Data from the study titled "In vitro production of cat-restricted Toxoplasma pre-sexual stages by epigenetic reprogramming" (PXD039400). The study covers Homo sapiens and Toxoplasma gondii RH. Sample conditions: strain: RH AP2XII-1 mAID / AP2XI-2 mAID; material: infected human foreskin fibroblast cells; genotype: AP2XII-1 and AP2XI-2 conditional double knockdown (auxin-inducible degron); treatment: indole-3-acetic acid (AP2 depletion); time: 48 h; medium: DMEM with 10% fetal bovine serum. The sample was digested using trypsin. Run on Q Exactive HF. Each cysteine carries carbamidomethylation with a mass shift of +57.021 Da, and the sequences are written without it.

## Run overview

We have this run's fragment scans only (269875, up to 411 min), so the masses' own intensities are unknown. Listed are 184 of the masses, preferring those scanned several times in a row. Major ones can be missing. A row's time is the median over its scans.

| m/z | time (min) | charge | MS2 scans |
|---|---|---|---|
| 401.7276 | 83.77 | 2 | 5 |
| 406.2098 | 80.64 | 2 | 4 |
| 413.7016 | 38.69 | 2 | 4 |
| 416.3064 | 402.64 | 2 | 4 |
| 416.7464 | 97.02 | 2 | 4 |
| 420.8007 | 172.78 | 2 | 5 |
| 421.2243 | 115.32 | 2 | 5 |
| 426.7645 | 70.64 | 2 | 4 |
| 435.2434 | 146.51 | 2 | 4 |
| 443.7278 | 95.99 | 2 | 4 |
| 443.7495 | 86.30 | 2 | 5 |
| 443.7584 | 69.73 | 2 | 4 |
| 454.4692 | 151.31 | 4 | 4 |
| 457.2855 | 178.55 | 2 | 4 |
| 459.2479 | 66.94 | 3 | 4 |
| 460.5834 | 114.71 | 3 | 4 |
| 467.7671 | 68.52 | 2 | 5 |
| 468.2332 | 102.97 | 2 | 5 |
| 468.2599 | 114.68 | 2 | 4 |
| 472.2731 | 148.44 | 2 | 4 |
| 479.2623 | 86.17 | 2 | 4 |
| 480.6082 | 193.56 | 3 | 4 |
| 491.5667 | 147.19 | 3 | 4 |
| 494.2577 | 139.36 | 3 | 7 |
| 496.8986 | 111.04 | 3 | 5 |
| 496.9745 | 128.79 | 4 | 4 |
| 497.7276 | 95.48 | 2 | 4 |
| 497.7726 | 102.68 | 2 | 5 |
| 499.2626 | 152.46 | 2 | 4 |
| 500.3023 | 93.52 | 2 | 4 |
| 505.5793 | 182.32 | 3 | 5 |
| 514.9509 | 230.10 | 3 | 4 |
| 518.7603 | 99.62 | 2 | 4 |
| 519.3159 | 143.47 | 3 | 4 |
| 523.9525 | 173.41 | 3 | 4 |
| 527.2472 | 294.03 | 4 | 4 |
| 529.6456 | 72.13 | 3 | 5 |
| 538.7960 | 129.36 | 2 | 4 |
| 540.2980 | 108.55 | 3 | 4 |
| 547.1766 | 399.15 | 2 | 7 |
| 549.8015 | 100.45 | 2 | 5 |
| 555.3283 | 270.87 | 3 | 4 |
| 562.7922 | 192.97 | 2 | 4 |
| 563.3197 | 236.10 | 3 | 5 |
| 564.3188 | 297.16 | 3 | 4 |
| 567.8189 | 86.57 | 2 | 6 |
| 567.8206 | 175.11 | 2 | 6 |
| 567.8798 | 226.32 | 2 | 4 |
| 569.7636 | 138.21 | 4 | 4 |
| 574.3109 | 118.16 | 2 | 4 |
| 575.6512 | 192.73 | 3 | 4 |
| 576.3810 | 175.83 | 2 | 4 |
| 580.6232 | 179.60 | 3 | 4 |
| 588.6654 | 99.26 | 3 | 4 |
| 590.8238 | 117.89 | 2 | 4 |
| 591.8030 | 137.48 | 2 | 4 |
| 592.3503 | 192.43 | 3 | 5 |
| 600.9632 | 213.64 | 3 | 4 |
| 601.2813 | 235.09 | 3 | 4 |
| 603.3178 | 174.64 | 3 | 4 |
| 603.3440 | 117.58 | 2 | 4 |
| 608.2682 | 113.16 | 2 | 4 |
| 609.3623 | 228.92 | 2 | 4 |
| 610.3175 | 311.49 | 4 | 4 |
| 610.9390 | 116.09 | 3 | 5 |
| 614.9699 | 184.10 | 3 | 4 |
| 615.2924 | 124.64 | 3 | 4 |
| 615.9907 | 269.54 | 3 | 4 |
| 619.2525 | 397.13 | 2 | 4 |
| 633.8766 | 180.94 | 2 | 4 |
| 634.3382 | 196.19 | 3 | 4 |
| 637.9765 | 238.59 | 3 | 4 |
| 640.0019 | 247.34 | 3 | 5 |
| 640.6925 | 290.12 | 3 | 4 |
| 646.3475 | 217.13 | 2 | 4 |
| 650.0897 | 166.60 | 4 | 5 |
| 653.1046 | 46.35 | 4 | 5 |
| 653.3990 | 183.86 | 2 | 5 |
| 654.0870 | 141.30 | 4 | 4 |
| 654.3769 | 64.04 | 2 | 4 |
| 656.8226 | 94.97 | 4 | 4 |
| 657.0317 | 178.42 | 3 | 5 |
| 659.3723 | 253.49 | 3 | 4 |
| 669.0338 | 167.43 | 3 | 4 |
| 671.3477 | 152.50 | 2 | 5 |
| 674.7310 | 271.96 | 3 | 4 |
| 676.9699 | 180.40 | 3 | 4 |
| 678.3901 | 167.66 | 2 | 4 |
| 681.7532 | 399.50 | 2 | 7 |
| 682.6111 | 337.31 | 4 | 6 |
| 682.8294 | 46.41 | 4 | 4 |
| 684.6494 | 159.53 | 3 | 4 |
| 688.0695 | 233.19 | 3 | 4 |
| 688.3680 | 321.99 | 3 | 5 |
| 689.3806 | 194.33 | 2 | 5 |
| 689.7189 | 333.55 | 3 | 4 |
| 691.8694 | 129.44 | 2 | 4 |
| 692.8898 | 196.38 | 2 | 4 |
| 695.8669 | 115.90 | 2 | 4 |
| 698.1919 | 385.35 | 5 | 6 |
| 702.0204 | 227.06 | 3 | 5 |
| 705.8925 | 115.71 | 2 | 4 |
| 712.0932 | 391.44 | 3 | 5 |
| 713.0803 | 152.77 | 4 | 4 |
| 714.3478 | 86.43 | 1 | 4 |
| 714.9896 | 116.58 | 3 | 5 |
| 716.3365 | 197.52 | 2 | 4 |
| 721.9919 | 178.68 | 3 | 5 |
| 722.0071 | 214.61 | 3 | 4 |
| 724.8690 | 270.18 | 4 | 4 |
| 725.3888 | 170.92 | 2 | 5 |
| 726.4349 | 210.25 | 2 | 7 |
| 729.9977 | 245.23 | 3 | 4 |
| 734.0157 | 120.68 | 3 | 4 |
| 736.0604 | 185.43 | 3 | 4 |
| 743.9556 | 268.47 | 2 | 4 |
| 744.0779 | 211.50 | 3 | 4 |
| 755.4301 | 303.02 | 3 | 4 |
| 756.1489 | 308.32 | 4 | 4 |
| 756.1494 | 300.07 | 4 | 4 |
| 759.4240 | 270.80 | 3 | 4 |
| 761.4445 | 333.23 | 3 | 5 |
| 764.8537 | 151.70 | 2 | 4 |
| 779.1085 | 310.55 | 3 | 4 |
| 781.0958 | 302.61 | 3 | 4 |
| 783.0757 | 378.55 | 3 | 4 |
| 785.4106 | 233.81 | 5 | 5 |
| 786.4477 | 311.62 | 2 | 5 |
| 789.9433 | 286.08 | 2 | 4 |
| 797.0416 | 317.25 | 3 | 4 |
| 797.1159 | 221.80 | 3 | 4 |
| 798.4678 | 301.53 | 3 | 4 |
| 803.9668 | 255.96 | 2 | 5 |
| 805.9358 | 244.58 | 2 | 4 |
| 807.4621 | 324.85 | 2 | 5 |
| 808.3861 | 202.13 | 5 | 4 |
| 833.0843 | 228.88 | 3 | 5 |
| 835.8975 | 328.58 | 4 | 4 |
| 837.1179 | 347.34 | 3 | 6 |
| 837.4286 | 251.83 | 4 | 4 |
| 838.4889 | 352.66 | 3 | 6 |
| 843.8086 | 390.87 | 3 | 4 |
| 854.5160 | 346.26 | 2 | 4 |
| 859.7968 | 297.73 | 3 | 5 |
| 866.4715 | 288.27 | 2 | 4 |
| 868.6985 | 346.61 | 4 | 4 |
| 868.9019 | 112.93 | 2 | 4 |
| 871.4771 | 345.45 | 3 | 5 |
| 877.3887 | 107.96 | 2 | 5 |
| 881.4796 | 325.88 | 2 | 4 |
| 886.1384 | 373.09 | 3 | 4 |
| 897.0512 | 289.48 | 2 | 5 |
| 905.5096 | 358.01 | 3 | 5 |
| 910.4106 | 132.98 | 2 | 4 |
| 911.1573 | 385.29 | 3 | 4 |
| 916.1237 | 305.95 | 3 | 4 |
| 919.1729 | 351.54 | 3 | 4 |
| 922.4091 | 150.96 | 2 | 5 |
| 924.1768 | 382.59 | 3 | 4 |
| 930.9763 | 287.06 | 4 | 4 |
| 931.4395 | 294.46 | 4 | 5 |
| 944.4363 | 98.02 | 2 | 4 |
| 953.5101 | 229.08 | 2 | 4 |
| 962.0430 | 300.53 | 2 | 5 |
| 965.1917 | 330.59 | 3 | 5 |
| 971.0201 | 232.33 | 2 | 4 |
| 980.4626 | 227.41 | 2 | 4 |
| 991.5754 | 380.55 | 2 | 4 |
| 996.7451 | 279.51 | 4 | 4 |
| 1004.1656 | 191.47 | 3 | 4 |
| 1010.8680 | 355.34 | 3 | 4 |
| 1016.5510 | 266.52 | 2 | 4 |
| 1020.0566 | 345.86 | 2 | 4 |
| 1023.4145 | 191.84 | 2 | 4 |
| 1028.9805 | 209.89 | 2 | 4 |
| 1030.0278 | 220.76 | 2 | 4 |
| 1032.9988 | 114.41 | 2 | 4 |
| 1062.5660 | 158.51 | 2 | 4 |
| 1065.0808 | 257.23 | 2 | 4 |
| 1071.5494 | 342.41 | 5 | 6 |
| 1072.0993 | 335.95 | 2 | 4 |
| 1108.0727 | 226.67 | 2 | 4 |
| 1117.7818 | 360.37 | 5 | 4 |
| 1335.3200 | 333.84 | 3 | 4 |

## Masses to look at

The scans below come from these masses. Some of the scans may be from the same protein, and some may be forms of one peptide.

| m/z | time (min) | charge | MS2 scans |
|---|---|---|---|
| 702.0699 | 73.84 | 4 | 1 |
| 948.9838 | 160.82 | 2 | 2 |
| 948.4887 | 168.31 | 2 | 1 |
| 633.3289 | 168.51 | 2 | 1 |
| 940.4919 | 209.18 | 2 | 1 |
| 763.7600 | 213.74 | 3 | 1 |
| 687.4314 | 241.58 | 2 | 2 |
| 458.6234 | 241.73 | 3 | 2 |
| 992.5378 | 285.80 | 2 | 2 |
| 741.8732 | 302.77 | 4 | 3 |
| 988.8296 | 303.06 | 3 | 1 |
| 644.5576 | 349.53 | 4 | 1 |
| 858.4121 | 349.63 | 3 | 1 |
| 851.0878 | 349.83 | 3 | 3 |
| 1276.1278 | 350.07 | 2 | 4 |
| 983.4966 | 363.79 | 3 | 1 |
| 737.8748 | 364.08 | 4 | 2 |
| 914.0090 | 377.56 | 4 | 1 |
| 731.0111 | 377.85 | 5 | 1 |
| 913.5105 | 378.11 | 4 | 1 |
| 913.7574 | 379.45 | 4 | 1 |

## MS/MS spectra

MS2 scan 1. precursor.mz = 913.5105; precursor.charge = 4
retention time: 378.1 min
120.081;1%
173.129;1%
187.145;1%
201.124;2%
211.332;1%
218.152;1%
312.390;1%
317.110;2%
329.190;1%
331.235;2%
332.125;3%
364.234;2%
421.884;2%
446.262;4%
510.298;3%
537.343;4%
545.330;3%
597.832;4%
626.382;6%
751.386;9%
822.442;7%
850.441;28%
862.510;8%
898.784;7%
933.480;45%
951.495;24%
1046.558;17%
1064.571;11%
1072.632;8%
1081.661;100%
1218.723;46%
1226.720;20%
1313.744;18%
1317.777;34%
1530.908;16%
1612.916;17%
Possible sequences:
1. LIHSENGVTISNDGATVVSLLNVVHPAAALLVDIAK | fairly confident
Peak labels: y2-NH3 201.124, y2 218.152, internal SND 317.110, y3 331.235, b3 364.234, y4 446.262, internal PAAALL 537.343, y5 545.330, b7 751.386, b8 850.441, b9-H2O 933.480, b9 951.495, b10-H2O 1046.558, b10 1064.571, y11 1081.661, y12 1218.723, y13 1317.777, y15 1530.908

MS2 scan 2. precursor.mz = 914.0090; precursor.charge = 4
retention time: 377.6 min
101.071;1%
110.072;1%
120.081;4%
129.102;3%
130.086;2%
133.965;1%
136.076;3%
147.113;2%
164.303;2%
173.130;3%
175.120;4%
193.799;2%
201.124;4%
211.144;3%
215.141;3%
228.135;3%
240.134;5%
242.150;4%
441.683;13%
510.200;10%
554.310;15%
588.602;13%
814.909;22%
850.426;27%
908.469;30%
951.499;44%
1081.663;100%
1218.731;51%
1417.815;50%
Possible sequences:
1. LIHSEN[+0.9840]GVTISNDGATVVSLLNVVHPAAALLVDIAK as its M+1 isotope | doubtful
2. LIHSENGVTISN[+0.9840]DGATVVSLLNVVHPAAALLVDIAK as its M+1 isotope | doubtful
3. LIHSENGVTISNDGATVVSLLN[+0.9840]VVHPAAALLVDIAK as its M+1 isotope | doubtful
4. LIHSENGVTISNDGATVVSLLNVVHPAAALLVDIAK as its M+2 isotope | doubtful
The 1 Da shift has two readings: isotope or deamidation.
Peak labels (first sequence): H immonium 110.072, y1-H2O 129.102, y1-NH3 130.086, y1 147.113, y2-NH3 201.124, internal PAA 240.134, y11 1081.663, y12 1218.731

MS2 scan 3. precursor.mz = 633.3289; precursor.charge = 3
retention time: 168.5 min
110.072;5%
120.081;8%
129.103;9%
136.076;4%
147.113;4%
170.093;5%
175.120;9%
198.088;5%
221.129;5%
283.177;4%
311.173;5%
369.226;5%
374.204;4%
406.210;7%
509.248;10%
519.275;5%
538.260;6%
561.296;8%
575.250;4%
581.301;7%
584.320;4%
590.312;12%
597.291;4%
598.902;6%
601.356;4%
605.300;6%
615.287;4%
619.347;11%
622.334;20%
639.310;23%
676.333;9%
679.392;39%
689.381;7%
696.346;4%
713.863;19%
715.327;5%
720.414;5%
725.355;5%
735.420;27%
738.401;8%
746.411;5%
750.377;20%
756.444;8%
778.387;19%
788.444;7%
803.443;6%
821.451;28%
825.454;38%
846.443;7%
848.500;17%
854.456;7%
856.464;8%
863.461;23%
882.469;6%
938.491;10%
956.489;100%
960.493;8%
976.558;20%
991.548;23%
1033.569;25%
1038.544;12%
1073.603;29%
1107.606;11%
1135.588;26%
Possible sequences:
1. TFIEGGM[+15.9949]APQILINGYR as its M+2 isotope | confident
Peak labels: F immonium 120.081, Y immonium 136.076, y1 175.120, a2 221.129, y4 509.248, b6 605.300, y5 622.334, y6 735.420, y7 848.500, y8 976.558, y9 1073.603

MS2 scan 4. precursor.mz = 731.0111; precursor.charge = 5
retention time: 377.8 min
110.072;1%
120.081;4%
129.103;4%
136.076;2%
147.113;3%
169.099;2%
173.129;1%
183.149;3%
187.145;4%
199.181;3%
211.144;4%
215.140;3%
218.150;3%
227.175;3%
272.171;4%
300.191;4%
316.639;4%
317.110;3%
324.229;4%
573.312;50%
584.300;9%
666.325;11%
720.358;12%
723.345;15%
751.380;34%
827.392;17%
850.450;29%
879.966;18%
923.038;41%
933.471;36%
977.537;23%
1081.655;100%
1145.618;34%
Same neutral mass as scan 1, at another charge and at about the same time. Shared peaks include that scan's b7, b8, y2 and y11.
Possible sequences:
1. LIHSENGVTISNDGATVVSLLNVVHPAAALLVDIAK | tentative
Peak labels: H immonium 110.072, y1-H2O 129.103, y1 147.113, internal PA 169.099, internal TI-CO 187.145, a2 199.181, internal TI 215.140, y2 218.150, b2 227.175, internal TVV 300.191, internal SND 317.110, b7 751.380, b8 850.450, b9-H2O 933.471, y11 1081.655

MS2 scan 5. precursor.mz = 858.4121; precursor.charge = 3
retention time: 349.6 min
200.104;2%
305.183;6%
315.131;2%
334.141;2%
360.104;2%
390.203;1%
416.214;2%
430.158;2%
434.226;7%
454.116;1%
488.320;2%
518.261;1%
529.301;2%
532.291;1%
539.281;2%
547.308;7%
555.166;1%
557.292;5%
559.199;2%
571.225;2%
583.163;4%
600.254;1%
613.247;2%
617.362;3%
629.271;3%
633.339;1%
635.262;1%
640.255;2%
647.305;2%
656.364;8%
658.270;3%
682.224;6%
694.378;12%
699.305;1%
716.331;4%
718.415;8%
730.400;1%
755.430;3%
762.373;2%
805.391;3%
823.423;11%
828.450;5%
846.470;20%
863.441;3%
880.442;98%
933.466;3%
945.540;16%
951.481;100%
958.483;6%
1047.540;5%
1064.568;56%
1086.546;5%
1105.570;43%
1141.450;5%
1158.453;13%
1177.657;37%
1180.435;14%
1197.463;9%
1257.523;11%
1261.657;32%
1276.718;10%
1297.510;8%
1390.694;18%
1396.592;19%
Possible sequences:
1. AQDDEVGDGTTSVVLLAGEFLESAK with a sodium ion in place of a proton (+21.982 Da) (unlocalised) | fairly confident
Peak labels: b2 200.104, y3 305.183, b3 315.131, internal GEF 334.141, internal DDE 360.104, internal EFL 390.203, y4-H2O 416.214, b4 430.158, y4 434.226, y5-H2O 529.301, y5 547.308, b5 559.199, b6-H2O 640.255, b6 658.270, y6 694.378, y7 823.423, y8 880.442, y9-H2O 933.466, y9 951.481, y19^2+ 958.483, y10-NH3 1047.540, y10 1064.568, y11 1177.657, b12-H2O 1180.435, y12 1276.718, b13 1297.510, b14 1396.592

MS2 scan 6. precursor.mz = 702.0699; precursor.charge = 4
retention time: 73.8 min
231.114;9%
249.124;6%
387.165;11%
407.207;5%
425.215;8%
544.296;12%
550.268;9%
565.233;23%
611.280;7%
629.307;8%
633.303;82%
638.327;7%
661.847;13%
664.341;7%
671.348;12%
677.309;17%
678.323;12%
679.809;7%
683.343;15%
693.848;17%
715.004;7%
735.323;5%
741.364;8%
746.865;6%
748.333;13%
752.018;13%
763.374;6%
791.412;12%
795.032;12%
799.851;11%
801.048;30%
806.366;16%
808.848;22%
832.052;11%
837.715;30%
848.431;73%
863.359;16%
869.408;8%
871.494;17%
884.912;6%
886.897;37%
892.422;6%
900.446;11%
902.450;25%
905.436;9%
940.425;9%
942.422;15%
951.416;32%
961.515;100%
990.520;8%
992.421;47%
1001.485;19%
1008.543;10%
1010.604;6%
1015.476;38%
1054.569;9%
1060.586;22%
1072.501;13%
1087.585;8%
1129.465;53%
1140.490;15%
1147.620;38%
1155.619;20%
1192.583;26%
Possible sequences:
1. EFQEEIKEGVEETKHEDDPEMTR | confident
Peak labels: a2 249.124, b3-H2O 387.165, y3 407.207, y9^2+ 565.233, y5 633.303, y17^3+ 677.309, y11^2+ 679.809, y18^3+ 715.004, y12-H2O^2+ 735.323, y6 748.333, y13-H2O^2+ 799.851, y20^3+ 801.048, y13^2+ 808.848, y7 863.359, y15^2+ 886.897, y16-H2O^2+ 942.422, y16^2+ 951.416, y17^2+ 1015.476, b9-H2O 1072.501, y9 1129.465
Probable co-eluting peptide: AGQSVIGLQMGTNK, 2+, precursor 702.37. Ions: y5 550.268, y6 678.323, y7 791.412, y8 848.431, y9 961.515, y10 1060.586, y11 1147.620

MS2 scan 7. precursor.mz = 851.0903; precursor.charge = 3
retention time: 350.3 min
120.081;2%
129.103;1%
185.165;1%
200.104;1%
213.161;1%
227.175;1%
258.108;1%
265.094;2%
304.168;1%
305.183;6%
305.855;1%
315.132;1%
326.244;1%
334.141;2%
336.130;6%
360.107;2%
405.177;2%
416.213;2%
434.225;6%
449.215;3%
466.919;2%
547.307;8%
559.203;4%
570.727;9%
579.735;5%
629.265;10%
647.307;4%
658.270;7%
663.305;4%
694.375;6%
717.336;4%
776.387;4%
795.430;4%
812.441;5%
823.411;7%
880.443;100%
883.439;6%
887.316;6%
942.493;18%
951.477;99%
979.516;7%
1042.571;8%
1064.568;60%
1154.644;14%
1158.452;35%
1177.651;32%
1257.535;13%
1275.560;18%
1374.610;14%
Relative to scan 5, this peptide measures about 21.97 Da lighter. Recurring here: that scan's y4, y5, y6, y7, y8, y9, y10 and y11. Shifted by that mass: that scan's b14 to 1374.610.
Possible sequences:
1. AQDDEVGDGTTSVVLLAGEFLESAK | confident
Peak labels: F immonium 120.081, y1-H2O 129.103, internal VL-CO 185.165, b2 200.104, internal VL 213.161, internal LL 227.175, internal AGE 258.108, y3 305.183, b3 315.132, internal VLL 326.244, internal GEF 334.141, internal DDE 360.107, internal AGEF 405.177, y4-H2O 416.213, y4 434.225, y5 547.307, b5 559.203, b6 658.270, y6 694.375, y7 823.411, y8 880.443, y9 951.477, y10 1064.568, b12-H2O 1158.452, y11 1177.651, b13-H2O 1257.535, b14 1374.610

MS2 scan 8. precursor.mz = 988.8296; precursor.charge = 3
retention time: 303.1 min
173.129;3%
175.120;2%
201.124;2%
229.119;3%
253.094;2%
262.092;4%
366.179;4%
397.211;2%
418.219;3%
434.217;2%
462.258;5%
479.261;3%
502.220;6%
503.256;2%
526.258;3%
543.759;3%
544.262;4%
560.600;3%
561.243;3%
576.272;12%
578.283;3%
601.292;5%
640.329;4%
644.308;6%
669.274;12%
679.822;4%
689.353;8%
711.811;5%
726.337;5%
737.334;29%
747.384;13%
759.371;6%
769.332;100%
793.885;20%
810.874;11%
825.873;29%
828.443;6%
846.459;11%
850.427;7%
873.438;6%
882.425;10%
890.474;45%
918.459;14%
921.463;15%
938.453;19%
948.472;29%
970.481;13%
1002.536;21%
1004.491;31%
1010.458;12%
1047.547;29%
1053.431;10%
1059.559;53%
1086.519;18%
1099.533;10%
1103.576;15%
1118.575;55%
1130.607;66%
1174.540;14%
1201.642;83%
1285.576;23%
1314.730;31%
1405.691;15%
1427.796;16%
Possible sequences:
1. TVSEHDM[+15.9949]DQLLHDILAAGGVVGLDSEVK | confident
Peak labels: a2 173.129, b2 201.124, internal DI 229.119, internal HD 253.094, internal LHD 366.179, y4 462.258, internal LLHD 479.261, b6 669.274, b12^2+ 711.811, y7 747.384, b13^2+ 769.332, b14^2+ 825.873, y8-H2O 828.443, y8 846.459, b15^2+ 882.425, y10 1002.536, b19^2+ 1010.458, y11 1059.559, y12 1130.607, y13 1201.642, b11 1285.576, y14 1314.730, y15 1427.796
Probable co-eluting peptide: ISGNLDSPEGGFDAIM[+15.9949]QVAVCGSLIGWR, 3+, precursor 989.15. Ions: y1 175.120, y3 418.219, y8 948.472, y10 1118.575, b12 1174.540

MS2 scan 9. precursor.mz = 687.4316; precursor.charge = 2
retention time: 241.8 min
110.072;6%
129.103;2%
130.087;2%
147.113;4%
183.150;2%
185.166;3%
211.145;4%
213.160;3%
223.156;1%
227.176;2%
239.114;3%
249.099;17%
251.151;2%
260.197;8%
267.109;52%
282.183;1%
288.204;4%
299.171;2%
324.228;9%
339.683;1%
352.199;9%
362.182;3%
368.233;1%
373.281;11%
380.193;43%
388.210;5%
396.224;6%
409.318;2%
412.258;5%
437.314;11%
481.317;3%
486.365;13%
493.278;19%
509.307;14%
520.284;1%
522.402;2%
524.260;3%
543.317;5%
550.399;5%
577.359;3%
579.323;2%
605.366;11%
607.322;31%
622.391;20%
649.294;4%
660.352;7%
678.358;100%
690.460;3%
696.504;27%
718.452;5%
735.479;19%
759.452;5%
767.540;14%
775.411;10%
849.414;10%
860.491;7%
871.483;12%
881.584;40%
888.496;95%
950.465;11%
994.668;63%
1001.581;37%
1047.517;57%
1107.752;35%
Possible sequences:
1. [+42.0106]-SHLLNAPIILLK | confident
Peak labels: H immonium 110.072, y1-H2O 129.103, y1-NH3 130.087, y1 147.113, internal PI-CO 183.150, internal PI 211.145, internal HL-CO 223.156, internal LL 227.176, a2 239.114, b2-H2O 249.099, internal HL 251.151, y2 260.197, b2 267.109, internal API 282.183, internal LNA 299.171, internal PII 324.228, b6^2+ 339.683, a3 352.199, b3-H2O 362.182, y3 373.281, b3 380.193, b7^2+ 388.210, internal LNAP 396.224, internal LLNA 412.258, internal PIIL 437.314, y4 486.365, b4 493.278, internal PIILL 550.399, a5 579.323, b5 607.322, b6-H2O 660.352, b6 678.358, y6 696.504, y7 767.540, b7 775.411, y8 881.584, b8 888.496, y9 994.668, b9 1001.581, y10 1107.752
Probable co-eluting peptide: LVLPTSLMDDLR, 2+, precursor 686.88. Ions: b2 213.160, y2 288.204, y5 649.294, y7 849.414, y8 950.465, y9 1047.517

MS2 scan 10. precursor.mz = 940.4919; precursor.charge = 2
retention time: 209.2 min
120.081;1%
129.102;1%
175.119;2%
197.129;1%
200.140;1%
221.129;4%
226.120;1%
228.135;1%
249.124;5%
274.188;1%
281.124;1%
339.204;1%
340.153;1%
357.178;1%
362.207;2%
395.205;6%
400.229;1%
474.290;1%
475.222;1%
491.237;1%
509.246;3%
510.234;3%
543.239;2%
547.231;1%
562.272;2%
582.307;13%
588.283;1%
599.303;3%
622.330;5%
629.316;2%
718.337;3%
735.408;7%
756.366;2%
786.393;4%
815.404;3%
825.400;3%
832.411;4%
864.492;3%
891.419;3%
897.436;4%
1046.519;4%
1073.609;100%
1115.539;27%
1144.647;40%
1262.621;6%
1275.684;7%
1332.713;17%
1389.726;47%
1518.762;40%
Possible sequences:
1. TFIEGGMAPQILINGYR | confident
Peak labels: F immonium 120.081, y1 175.119, internal IN-CO 200.140, a2 221.129, internal PQ 226.120, internal IN 228.135, b2 249.124, internal PQI 339.204, internal IEGG 357.178, b3 362.207, y3 395.205, y4-H2O 491.237, y4 509.246, y5 622.330, y6 735.408, y9 1073.609, y10 1144.647, y11 1275.684, y12 1332.713, y13 1389.726, y14 1518.762

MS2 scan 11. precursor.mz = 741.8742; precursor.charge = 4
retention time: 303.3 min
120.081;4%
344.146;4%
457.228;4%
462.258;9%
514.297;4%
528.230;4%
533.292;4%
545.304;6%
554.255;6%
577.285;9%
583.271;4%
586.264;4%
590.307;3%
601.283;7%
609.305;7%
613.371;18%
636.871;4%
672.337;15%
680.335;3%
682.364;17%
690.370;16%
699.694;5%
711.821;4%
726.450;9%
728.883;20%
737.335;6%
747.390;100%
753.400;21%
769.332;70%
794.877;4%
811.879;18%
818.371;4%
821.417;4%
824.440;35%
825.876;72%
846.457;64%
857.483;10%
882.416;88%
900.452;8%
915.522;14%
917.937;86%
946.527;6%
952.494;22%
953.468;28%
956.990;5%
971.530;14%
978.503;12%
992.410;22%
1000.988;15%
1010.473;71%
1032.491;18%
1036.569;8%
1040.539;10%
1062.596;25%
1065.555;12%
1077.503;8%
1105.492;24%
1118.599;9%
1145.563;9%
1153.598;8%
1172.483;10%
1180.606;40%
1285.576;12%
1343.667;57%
Same neutral mass as scan 8, at another charge and at about the same time. The peaks in common include scan 8's b12^2+, b13^2+, b14^2+, b15^2+, b19^2+, y4, y7 and y8.
Possible sequences:
1. TVSEHDM[+15.9949]DQLLHDILAAGGVVGLDSEVK | confident
Peak labels: y4 462.258, b5 554.255, y5 577.285, y6 690.370, b12^2+ 711.821, y7 747.390, b13^2+ 769.332, b14^2+ 825.876, y8 846.457, b15^2+ 882.416, b16^2+ 917.937, b17^2+ 953.468, b19^2+ 1010.473, b10 1172.483, b11 1285.576
Probable co-eluting peptide: GAPSLDDLLYDLQAAHADALR, 3+, precursor 742.38. Ions: y5 545.304, y6 682.364, y7 753.400, y8 824.440, y9 952.494, y11 1180.606, y12 1343.667

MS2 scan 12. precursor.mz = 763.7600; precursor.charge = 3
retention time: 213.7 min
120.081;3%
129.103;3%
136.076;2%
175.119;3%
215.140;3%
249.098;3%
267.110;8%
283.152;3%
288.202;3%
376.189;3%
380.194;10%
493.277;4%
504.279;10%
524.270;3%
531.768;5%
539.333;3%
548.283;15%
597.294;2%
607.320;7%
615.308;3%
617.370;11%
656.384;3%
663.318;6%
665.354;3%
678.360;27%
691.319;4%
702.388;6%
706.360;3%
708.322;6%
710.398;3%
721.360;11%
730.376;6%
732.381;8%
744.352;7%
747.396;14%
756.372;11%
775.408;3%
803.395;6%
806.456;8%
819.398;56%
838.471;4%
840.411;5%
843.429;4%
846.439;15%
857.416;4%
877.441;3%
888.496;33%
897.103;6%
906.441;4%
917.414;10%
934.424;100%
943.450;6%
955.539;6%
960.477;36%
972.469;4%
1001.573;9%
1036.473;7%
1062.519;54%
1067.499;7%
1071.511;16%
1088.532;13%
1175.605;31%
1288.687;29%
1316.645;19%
Compared with scan 9, the neutral mass is about 915.41 Da heavier. The peaks in common include scan 9's b2, b3, b4, b5, b6, b7, b8 and b9. Shifted by that mass: that scan's y1 to 1062.519 (y10 here), y2 to 1175.605 (y11 here), y3 to 1288.687 (y12 here).
Possible sequences:
1. [+42.0106]-SHLLNAPIILLKDGVDTSQGR | confident
Peak labels: y1 175.119, b2-H2O 249.098, b2 267.110, b3 380.194, b4 493.277, y10^2+ 531.768, y5 548.283, b5 607.320, b6 678.360, b7 775.408, y15^2+ 806.456, y8 819.398, b8 888.496, y9 934.424, y18^2+ 955.539, b9 1001.573, y10 1062.519, y11 1175.605, y12 1288.687
Probable co-eluting peptide: EISPDTTLLDLQNNDISELR, 3+, precursor 762.72. Ions: y2 288.202, y4 504.279, y7 846.439, y8 960.477, y9 1088.532, y11 1316.645

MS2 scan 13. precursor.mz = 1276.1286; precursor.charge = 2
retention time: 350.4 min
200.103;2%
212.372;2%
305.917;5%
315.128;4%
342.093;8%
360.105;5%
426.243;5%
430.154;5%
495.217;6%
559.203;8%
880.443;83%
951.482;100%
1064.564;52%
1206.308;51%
The same neutral mass as scan 7, at another charge and at about the same time. Recurring here: scan 7's b2, b3, b5, y8, y9 and y10.
Possible sequences:
1. AQDDEVGDGTTSVVLLAGEFLESAK | fairly confident
Peak labels: b2 200.103, b3 315.128, internal DDE-H2O 342.093, internal DDE 360.105, b4 430.154, b5 559.203, y8 880.443, y9 951.482, y10 1064.564

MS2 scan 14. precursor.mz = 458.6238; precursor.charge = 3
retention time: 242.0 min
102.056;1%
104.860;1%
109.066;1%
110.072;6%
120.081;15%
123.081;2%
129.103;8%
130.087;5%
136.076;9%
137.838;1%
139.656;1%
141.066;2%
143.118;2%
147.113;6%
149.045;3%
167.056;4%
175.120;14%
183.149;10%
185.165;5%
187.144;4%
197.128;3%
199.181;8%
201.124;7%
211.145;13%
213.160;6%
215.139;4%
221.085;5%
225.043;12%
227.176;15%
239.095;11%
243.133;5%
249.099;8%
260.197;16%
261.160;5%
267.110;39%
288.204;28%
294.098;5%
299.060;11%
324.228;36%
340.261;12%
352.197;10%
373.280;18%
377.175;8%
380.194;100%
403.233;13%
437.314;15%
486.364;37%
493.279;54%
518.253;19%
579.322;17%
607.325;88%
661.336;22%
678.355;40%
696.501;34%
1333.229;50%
Same neutral mass as scan 9, at another charge and at about the same time. Shared peaks include scan 9's b4, b5, b6, y1, y2, y3, y4 and y6.
Possible sequences:
1. [+42.0106]-SHLLNAPIILLK | confident
Peak labels: a1 102.056, H immonium 110.072, y1-H2O 129.103, y1-NH3 130.087, y1 147.113, internal PI-CO 183.149, y3^2+ 187.144, internal LL-CO 199.181, internal PI 211.145, internal LL 227.176, b2-H2O 249.099, y2 260.197, b2 267.110, internal PII 324.228, internal IIL 340.261, a3 352.197, y3 373.280, b3 380.194, internal PIIL 437.314, y4 486.364, b4 493.279, a5 579.322, b5 607.325, b6-NH3 661.336, b6 678.355, y6 696.501

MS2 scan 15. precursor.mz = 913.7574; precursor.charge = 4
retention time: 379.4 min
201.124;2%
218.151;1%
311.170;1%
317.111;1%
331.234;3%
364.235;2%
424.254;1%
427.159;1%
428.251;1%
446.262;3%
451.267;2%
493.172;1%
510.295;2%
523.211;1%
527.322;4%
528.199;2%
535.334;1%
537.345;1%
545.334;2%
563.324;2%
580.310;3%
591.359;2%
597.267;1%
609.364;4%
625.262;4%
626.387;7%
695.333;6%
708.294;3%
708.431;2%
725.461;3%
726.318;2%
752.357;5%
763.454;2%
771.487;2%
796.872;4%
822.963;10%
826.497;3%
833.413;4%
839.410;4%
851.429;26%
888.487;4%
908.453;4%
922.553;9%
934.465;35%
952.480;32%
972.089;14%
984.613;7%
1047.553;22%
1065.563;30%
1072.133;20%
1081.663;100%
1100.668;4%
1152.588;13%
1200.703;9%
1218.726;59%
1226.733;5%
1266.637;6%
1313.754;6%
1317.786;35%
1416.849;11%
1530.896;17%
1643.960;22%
Compared with scan 1, this peptide measures about 0.99 Da heavier. The peaks in common include scan 1's y2, y3, y4, y5, y11, y12, y13 and y15. Moved by the same mass: scan 1's b7 to 752.357, b8 to 851.429, b9 to 952.480, b10 to 1065.563.
Possible sequences:
1. LIHSEN[+0.9840]GVTISNDGATVVSLLNVVHPAAALLVDIAK | confident
Peak labels: y2-NH3 201.124, y2 218.151, internal PAAA 311.170, internal SND 317.111, y3 331.234, b3 364.235, internal PAAAL 424.254, y4-H2O 428.251, y4 446.262, b4 451.267, y5-H2O 527.322, y5 545.334, b5 580.310, b6 695.333, b7 752.357, y7 771.487, b16-H2O^2+ 796.872, b8-H2O 833.413, b8 851.429, y18^2+ 922.553, b9-H2O 934.465, b9 952.480, y19^2+ 972.089, y10 984.613, b10-H2O 1047.553, b10 1065.563, y21^2+ 1072.133, y11 1081.663, b11 1152.588, y12-H2O 1200.703, y12 1218.726, b12 1266.637, y13 1317.786, y14 1416.849, y15 1530.896, y16 1643.960

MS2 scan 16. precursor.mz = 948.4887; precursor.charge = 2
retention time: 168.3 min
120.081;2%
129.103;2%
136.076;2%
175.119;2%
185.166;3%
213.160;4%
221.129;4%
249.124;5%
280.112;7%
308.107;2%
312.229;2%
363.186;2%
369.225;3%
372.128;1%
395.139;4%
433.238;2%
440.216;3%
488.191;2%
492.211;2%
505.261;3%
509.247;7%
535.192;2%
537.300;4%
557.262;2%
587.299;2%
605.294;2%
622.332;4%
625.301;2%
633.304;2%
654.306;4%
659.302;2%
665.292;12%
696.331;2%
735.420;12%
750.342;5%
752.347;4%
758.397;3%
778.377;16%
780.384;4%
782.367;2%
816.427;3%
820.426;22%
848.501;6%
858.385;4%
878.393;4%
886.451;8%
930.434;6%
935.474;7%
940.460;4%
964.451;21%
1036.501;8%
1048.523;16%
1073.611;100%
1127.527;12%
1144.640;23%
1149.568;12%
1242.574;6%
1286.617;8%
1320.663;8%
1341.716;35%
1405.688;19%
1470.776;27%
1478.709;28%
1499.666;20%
Compared with scan 10, the neutral mass is about 15.99 Da heavier. Shared peaks include that scan's b2, y1, y4, y5, y6, y9 and y10.
Possible sequences:
1. TFIEGGM[+15.9949]APQILINGYR | confident
Peak labels: F immonium 120.081, Y immonium 136.076, y1 175.119, a2 221.129, b2 249.124, y4 509.247, b6 605.294, y5 622.332, y6 735.420, y7 848.501, y9 1073.611, y10 1144.640, y14-CH4SO 1470.776

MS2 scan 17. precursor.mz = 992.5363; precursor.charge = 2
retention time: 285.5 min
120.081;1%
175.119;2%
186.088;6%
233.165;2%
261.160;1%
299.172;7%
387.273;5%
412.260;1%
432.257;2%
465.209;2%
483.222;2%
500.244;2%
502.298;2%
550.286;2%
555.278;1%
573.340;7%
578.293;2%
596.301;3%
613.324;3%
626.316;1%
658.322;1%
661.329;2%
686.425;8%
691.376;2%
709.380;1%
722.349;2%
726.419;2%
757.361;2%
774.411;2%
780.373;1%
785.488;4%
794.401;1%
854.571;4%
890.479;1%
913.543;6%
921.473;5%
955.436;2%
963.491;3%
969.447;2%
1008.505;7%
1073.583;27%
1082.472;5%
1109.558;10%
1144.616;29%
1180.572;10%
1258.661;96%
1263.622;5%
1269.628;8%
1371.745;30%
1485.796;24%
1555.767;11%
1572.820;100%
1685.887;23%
Possible sequences:
1. GQIISNINACQVIADIVR | confident
Peak labels: y1 175.119, b2 186.088, b3 299.172, y3 387.273, b4 412.260, y4 502.298, y5 573.340, b6-NH3 596.301, b6 613.324, y6 686.425, b7-NH3 709.380, b7 726.419, y7 785.488, y8 913.543, y9 1073.583, y10 1144.616, y11 1258.661, y12 1371.745, y13 1485.796, y14-NH3 1555.767, y14 1572.820, y15 1685.887

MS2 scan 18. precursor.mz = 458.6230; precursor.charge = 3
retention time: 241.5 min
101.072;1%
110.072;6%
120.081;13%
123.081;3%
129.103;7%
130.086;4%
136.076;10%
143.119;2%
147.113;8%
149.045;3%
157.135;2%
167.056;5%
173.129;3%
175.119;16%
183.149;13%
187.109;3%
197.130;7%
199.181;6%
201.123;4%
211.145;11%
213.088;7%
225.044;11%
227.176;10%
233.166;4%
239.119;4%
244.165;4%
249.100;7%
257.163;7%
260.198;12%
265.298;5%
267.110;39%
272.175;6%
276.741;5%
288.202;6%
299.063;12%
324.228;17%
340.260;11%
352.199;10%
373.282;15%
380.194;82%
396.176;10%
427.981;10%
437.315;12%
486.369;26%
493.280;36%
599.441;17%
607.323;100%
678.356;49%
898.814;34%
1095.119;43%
The same neutral mass as scan 9, in a different charge state and at about the same time. Shared peaks include scan 9's b3, b4, b5, b6, y1, y2, y3 and y4.
Possible sequences:
1. [+42.0106]-SHLLNAPIILLK | confident
Peak labels: H immonium 110.072, y1-H2O 129.103, y1-NH3 130.086, y1 147.113, internal PI-CO 183.149, internal LL-CO 199.181, internal PI 211.145, internal LL 227.176, b2-H2O 249.100, y2 260.198, b2 267.110, internal PII 324.228, internal IIL 340.260, a3 352.199, y3 373.282, b3 380.194, internal PIIL 437.315, y4 486.369, b4 493.280, b5 607.323, b6 678.356

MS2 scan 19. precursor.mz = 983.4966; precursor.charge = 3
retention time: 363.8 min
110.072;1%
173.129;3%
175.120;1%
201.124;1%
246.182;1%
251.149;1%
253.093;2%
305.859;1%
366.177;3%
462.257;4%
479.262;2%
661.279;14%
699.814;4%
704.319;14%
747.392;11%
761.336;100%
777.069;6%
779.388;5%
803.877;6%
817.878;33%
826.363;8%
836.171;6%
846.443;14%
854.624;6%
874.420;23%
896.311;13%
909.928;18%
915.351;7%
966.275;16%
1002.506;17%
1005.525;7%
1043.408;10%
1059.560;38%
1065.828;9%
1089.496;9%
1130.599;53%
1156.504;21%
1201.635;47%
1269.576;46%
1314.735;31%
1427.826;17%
Relative to scan 8, this peptide measures about 16.00 Da lighter. The peaks in common include that scan's y4, y7, y8, y11, y12, y13, y14 and y15. Moved by the same mass, divided by the ion's charge: that scan's b11 to 1269.576, b13^2+ to 761.336, b14^2+ to 817.878, b15^2+ to 874.420.
Possible sequences:
1. TVSEHDMDQLLHDILAAGGVVGLDSEVK | confident
Peak labels: H immonium 110.072, a2 173.129, b2 201.124, y2 246.182, internal LH 251.149, internal HD 253.093, internal LHD 366.177, y4 462.257, internal LLHD 479.262, y7 747.392, b13^2+ 761.336, b14^2+ 817.878, y8 846.443, b15^2+ 874.420, b16^2+ 909.928, b8 915.351, b9 1043.408, y11 1059.560, y12 1130.599, b10 1156.504, y13 1201.635, b11 1269.576, y14 1314.735, y15 1427.826

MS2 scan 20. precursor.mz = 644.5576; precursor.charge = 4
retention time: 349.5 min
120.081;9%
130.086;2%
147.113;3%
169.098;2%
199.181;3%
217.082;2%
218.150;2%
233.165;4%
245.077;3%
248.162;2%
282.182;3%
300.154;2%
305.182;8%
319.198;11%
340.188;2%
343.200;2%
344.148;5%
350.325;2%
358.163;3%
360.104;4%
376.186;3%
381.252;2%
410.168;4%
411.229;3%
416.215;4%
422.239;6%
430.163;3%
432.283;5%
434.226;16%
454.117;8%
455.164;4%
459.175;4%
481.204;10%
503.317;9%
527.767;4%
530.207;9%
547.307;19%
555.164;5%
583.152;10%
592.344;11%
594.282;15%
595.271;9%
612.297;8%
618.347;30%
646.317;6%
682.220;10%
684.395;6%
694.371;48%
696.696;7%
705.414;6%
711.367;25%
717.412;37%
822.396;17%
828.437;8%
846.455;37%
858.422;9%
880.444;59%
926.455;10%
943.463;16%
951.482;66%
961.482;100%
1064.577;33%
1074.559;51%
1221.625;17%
Against scan 7, the neutral mass is about 23.95 Da heavier. The peaks in common include that scan's y3, y4, y5, y6, y8, y9 and y10. Moved by the same mass: that scan's b5 to 583.152, b6 to 682.220.
Possible sequences:
1. AQDDEVGDGTTSVVLLAGEFLESAK with an aluminium ion in place of three protons (+23.958 Da); the site is not settled | fairly confident
Peak labels: F immonium 120.081, y1-NH3 130.086, y1 147.113, y2 218.150, y3 305.182, internal DEV 344.148, y4-H2O 416.215, y4 434.226, b4 454.117, y5 547.307, a5 555.164, b5 583.152, b6 682.220, y6 694.371, y8 880.444, y9 951.482, y10 1064.577

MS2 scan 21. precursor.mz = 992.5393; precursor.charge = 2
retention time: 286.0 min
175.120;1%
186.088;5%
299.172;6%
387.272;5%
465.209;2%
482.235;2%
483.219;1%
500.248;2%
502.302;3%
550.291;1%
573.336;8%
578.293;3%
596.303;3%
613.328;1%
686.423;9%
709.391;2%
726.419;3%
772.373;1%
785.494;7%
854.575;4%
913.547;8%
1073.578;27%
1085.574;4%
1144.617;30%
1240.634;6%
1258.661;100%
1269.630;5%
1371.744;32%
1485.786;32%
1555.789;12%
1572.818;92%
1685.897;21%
Same precursor as scan 17. Recurring here: that scan's y8, y9, y10, y11, y12, y13, y14 and y15.
Possible sequences:
1. GQIISNINACQVIADIVR | confident
Peak labels: y1 175.120, b2 186.088, b3 299.172, y3 387.272, y4 502.302, y5 573.336, b6-NH3 596.303, b6 613.328, y6 686.423, b7-NH3 709.391, b7 726.419, y7 785.494, y8 913.547, y9 1073.578, y10 1144.617, y11 1258.661, y12 1371.744, y13 1485.786, y14-NH3 1555.789, y14 1572.818, y15 1685.897

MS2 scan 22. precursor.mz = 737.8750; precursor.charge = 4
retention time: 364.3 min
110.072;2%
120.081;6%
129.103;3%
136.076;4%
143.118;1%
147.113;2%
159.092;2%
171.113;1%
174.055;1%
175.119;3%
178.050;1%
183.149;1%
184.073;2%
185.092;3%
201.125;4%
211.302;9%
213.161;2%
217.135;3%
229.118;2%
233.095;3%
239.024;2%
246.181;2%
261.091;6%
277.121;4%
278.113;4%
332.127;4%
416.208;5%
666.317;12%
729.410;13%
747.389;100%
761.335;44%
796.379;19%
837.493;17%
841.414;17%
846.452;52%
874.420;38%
The same neutral mass as scan 19, at another charge. The peaks in common include scan 19's b2, b13^2+, b15^2+, y2, y7 and y8.
Possible sequences:
1. TVSEHDMDQLLHDILAAGGVVGLDSEVK | fairly confident
Peak labels: H immonium 110.072, y1-H2O 129.103, internal GL-CO 143.118, y1 147.113, internal GL 171.113, b2 201.125, internal DI 229.118, y2 246.181, y7 747.389, b13^2+ 761.335, y8 846.452, b15^2+ 874.420

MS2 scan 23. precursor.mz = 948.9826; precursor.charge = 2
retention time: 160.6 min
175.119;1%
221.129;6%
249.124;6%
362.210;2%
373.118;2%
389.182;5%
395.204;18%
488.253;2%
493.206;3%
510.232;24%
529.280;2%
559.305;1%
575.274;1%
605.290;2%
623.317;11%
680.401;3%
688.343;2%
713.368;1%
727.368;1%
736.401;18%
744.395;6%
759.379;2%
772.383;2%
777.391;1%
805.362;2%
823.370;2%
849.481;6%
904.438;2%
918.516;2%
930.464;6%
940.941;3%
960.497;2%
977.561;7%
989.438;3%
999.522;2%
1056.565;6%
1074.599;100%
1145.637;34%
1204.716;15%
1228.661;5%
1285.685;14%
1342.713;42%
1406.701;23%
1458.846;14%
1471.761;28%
Relative to scan 16, the neutral mass is about 0.99 Da heavier. The peaks in common include that scan's b2, b6 and y1. Shifted by that mass: scan 16's y4 to 510.232, y5 to 623.317, y6 to 736.401, y7 to 849.481, y9 to 1074.599.
Possible sequences:
1. TFIEGGM[+15.9949]APQILIN[+0.9840]GYR | confident
Peak labels: y1 175.119, a2 221.129, b2 249.124, b3 362.210, y3 395.204, y4-NH3 493.206, y4 510.232, b6 605.290, y5 623.317, internal PQILIN[+0.9840] 680.401, y6 736.401, y14-H2O^2+ 759.379, b8-H2O 805.362, b8 823.370, y7 849.481, y9 1074.599, y10 1145.637, y12-CH4SO 1285.685, y13-CH4SO 1342.713, y13 1406.701, y14-CH4SO 1471.761

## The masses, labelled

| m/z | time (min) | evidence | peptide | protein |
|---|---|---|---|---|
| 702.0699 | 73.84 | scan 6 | EFQEEIKEGVEETKHEDDPEMTR | MIC5 |
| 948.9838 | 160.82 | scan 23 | TFIEGGM[+15.9949]APQILIN[+0.9840]GYR | T-complex protein 1 subunit eta (A0A125YFZ4) |
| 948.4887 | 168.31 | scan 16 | TFIEGGM[+15.9949]APQILINGYR | T-complex protein 1 subunit eta (A0A125YFZ4) |
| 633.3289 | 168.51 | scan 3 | TFIEGGM[+15.9949]APQILINGYR as its M+2 isotope | T-complex protein 1 subunit eta (A0A125YFZ4) |
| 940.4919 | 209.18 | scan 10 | TFIEGGMAPQILINGYR | T-complex protein 1 subunit eta (A0A125YFZ4) |
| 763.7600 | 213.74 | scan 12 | [+42.0106]-SHLLNAPIILLKDGVDTSQGR | T-complex protein 1 subunit eta (A0A125YFZ4) |
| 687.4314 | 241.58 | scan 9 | [+42.0106]-SHLLNAPIILLK | T-complex protein 1 subunit eta (A0A125YFZ4) |
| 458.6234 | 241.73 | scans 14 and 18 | [+42.0106]-SHLLNAPIILLK | T-complex protein 1 subunit eta (A0A125YFZ4) |
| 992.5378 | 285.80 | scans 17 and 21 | GQIISNINACQVIADIVR | T-complex protein 1 subunit eta (A0A125YFZ4) |
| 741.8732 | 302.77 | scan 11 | TVSEHDM[+15.9949]DQLLHDILAAGGVVGLDSEVK | MIC5 |
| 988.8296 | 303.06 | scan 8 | TVSEHDM[+15.9949]DQLLHDILAAGGVVGLDSEVK | MIC5 |
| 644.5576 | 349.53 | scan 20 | AQDDEVGDGTTSVVLLAGEFLESAK + an aluminium ion in place of three protons (+23.958 Da) (site open) | T-complex protein 1 subunit eta (A0A125YFZ4) |
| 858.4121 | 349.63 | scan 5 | AQDDEVGDGTTSVVLLAGEFLESAK plus a sodium ion in place of a proton (+21.982 Da), site not determined | T-complex protein 1 subunit eta (A0A125YFZ4) |
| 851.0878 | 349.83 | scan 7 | AQDDEVGDGTTSVVLLAGEFLESAK | T-complex protein 1 subunit eta (A0A125YFZ4) |
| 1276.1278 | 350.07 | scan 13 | AQDDEVGDGTTSVVLLAGEFLESAK | T-complex protein 1 subunit eta (A0A125YFZ4) |
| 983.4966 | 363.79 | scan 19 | TVSEHDMDQLLHDILAAGGVVGLDSEVK | MIC5 |
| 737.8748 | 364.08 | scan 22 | TVSEHDMDQLLHDILAAGGVVGLDSEVK | MIC5 |
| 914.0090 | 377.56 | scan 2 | LIHSEN[+0.9840]GVTISNDGATVVSLLNVVHPAAALLVDIAK as its M+1 isotope (only a guess) | T-complex protein 1 subunit eta (A0A125YFZ4), if the peptide is right |
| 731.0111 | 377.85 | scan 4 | LIHSENGVTISNDGATVVSLLNVVHPAAALLVDIAK (uncertain) | T-complex protein 1 subunit eta (A0A125YFZ4), if the peptide is right |
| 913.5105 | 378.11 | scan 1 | LIHSENGVTISNDGATVVSLLNVVHPAAALLVDIAK | T-complex protein 1 subunit eta (A0A125YFZ4) |
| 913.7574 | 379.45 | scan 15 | LIHSEN[+0.9840]GVTISNDGATVVSLLNVVHPAAALLVDIAK | T-complex protein 1 subunit eta (A0A125YFZ4) |

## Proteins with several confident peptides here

- Scans 1, 3, 5, 7, 9, 10, 12, 13, 14, 15, 16, 17, 18, 20, 21 and 23: 6 peptides of T-complex protein 1 subunit eta (BN1205_054440, A0A125YFZ4, Toxoplasma gondii). These scans cover residues 2-40 and 51-128 of its 546 residues. Scans 2 and 4 may belong here too.
- Scans 6, 8, 11, 19 and 22: 2 peptides of Microneme protein (MIC5, P90611, Toxoplasma gondii). These scans cover residues 136-158 and 206-233 of its 235 residues.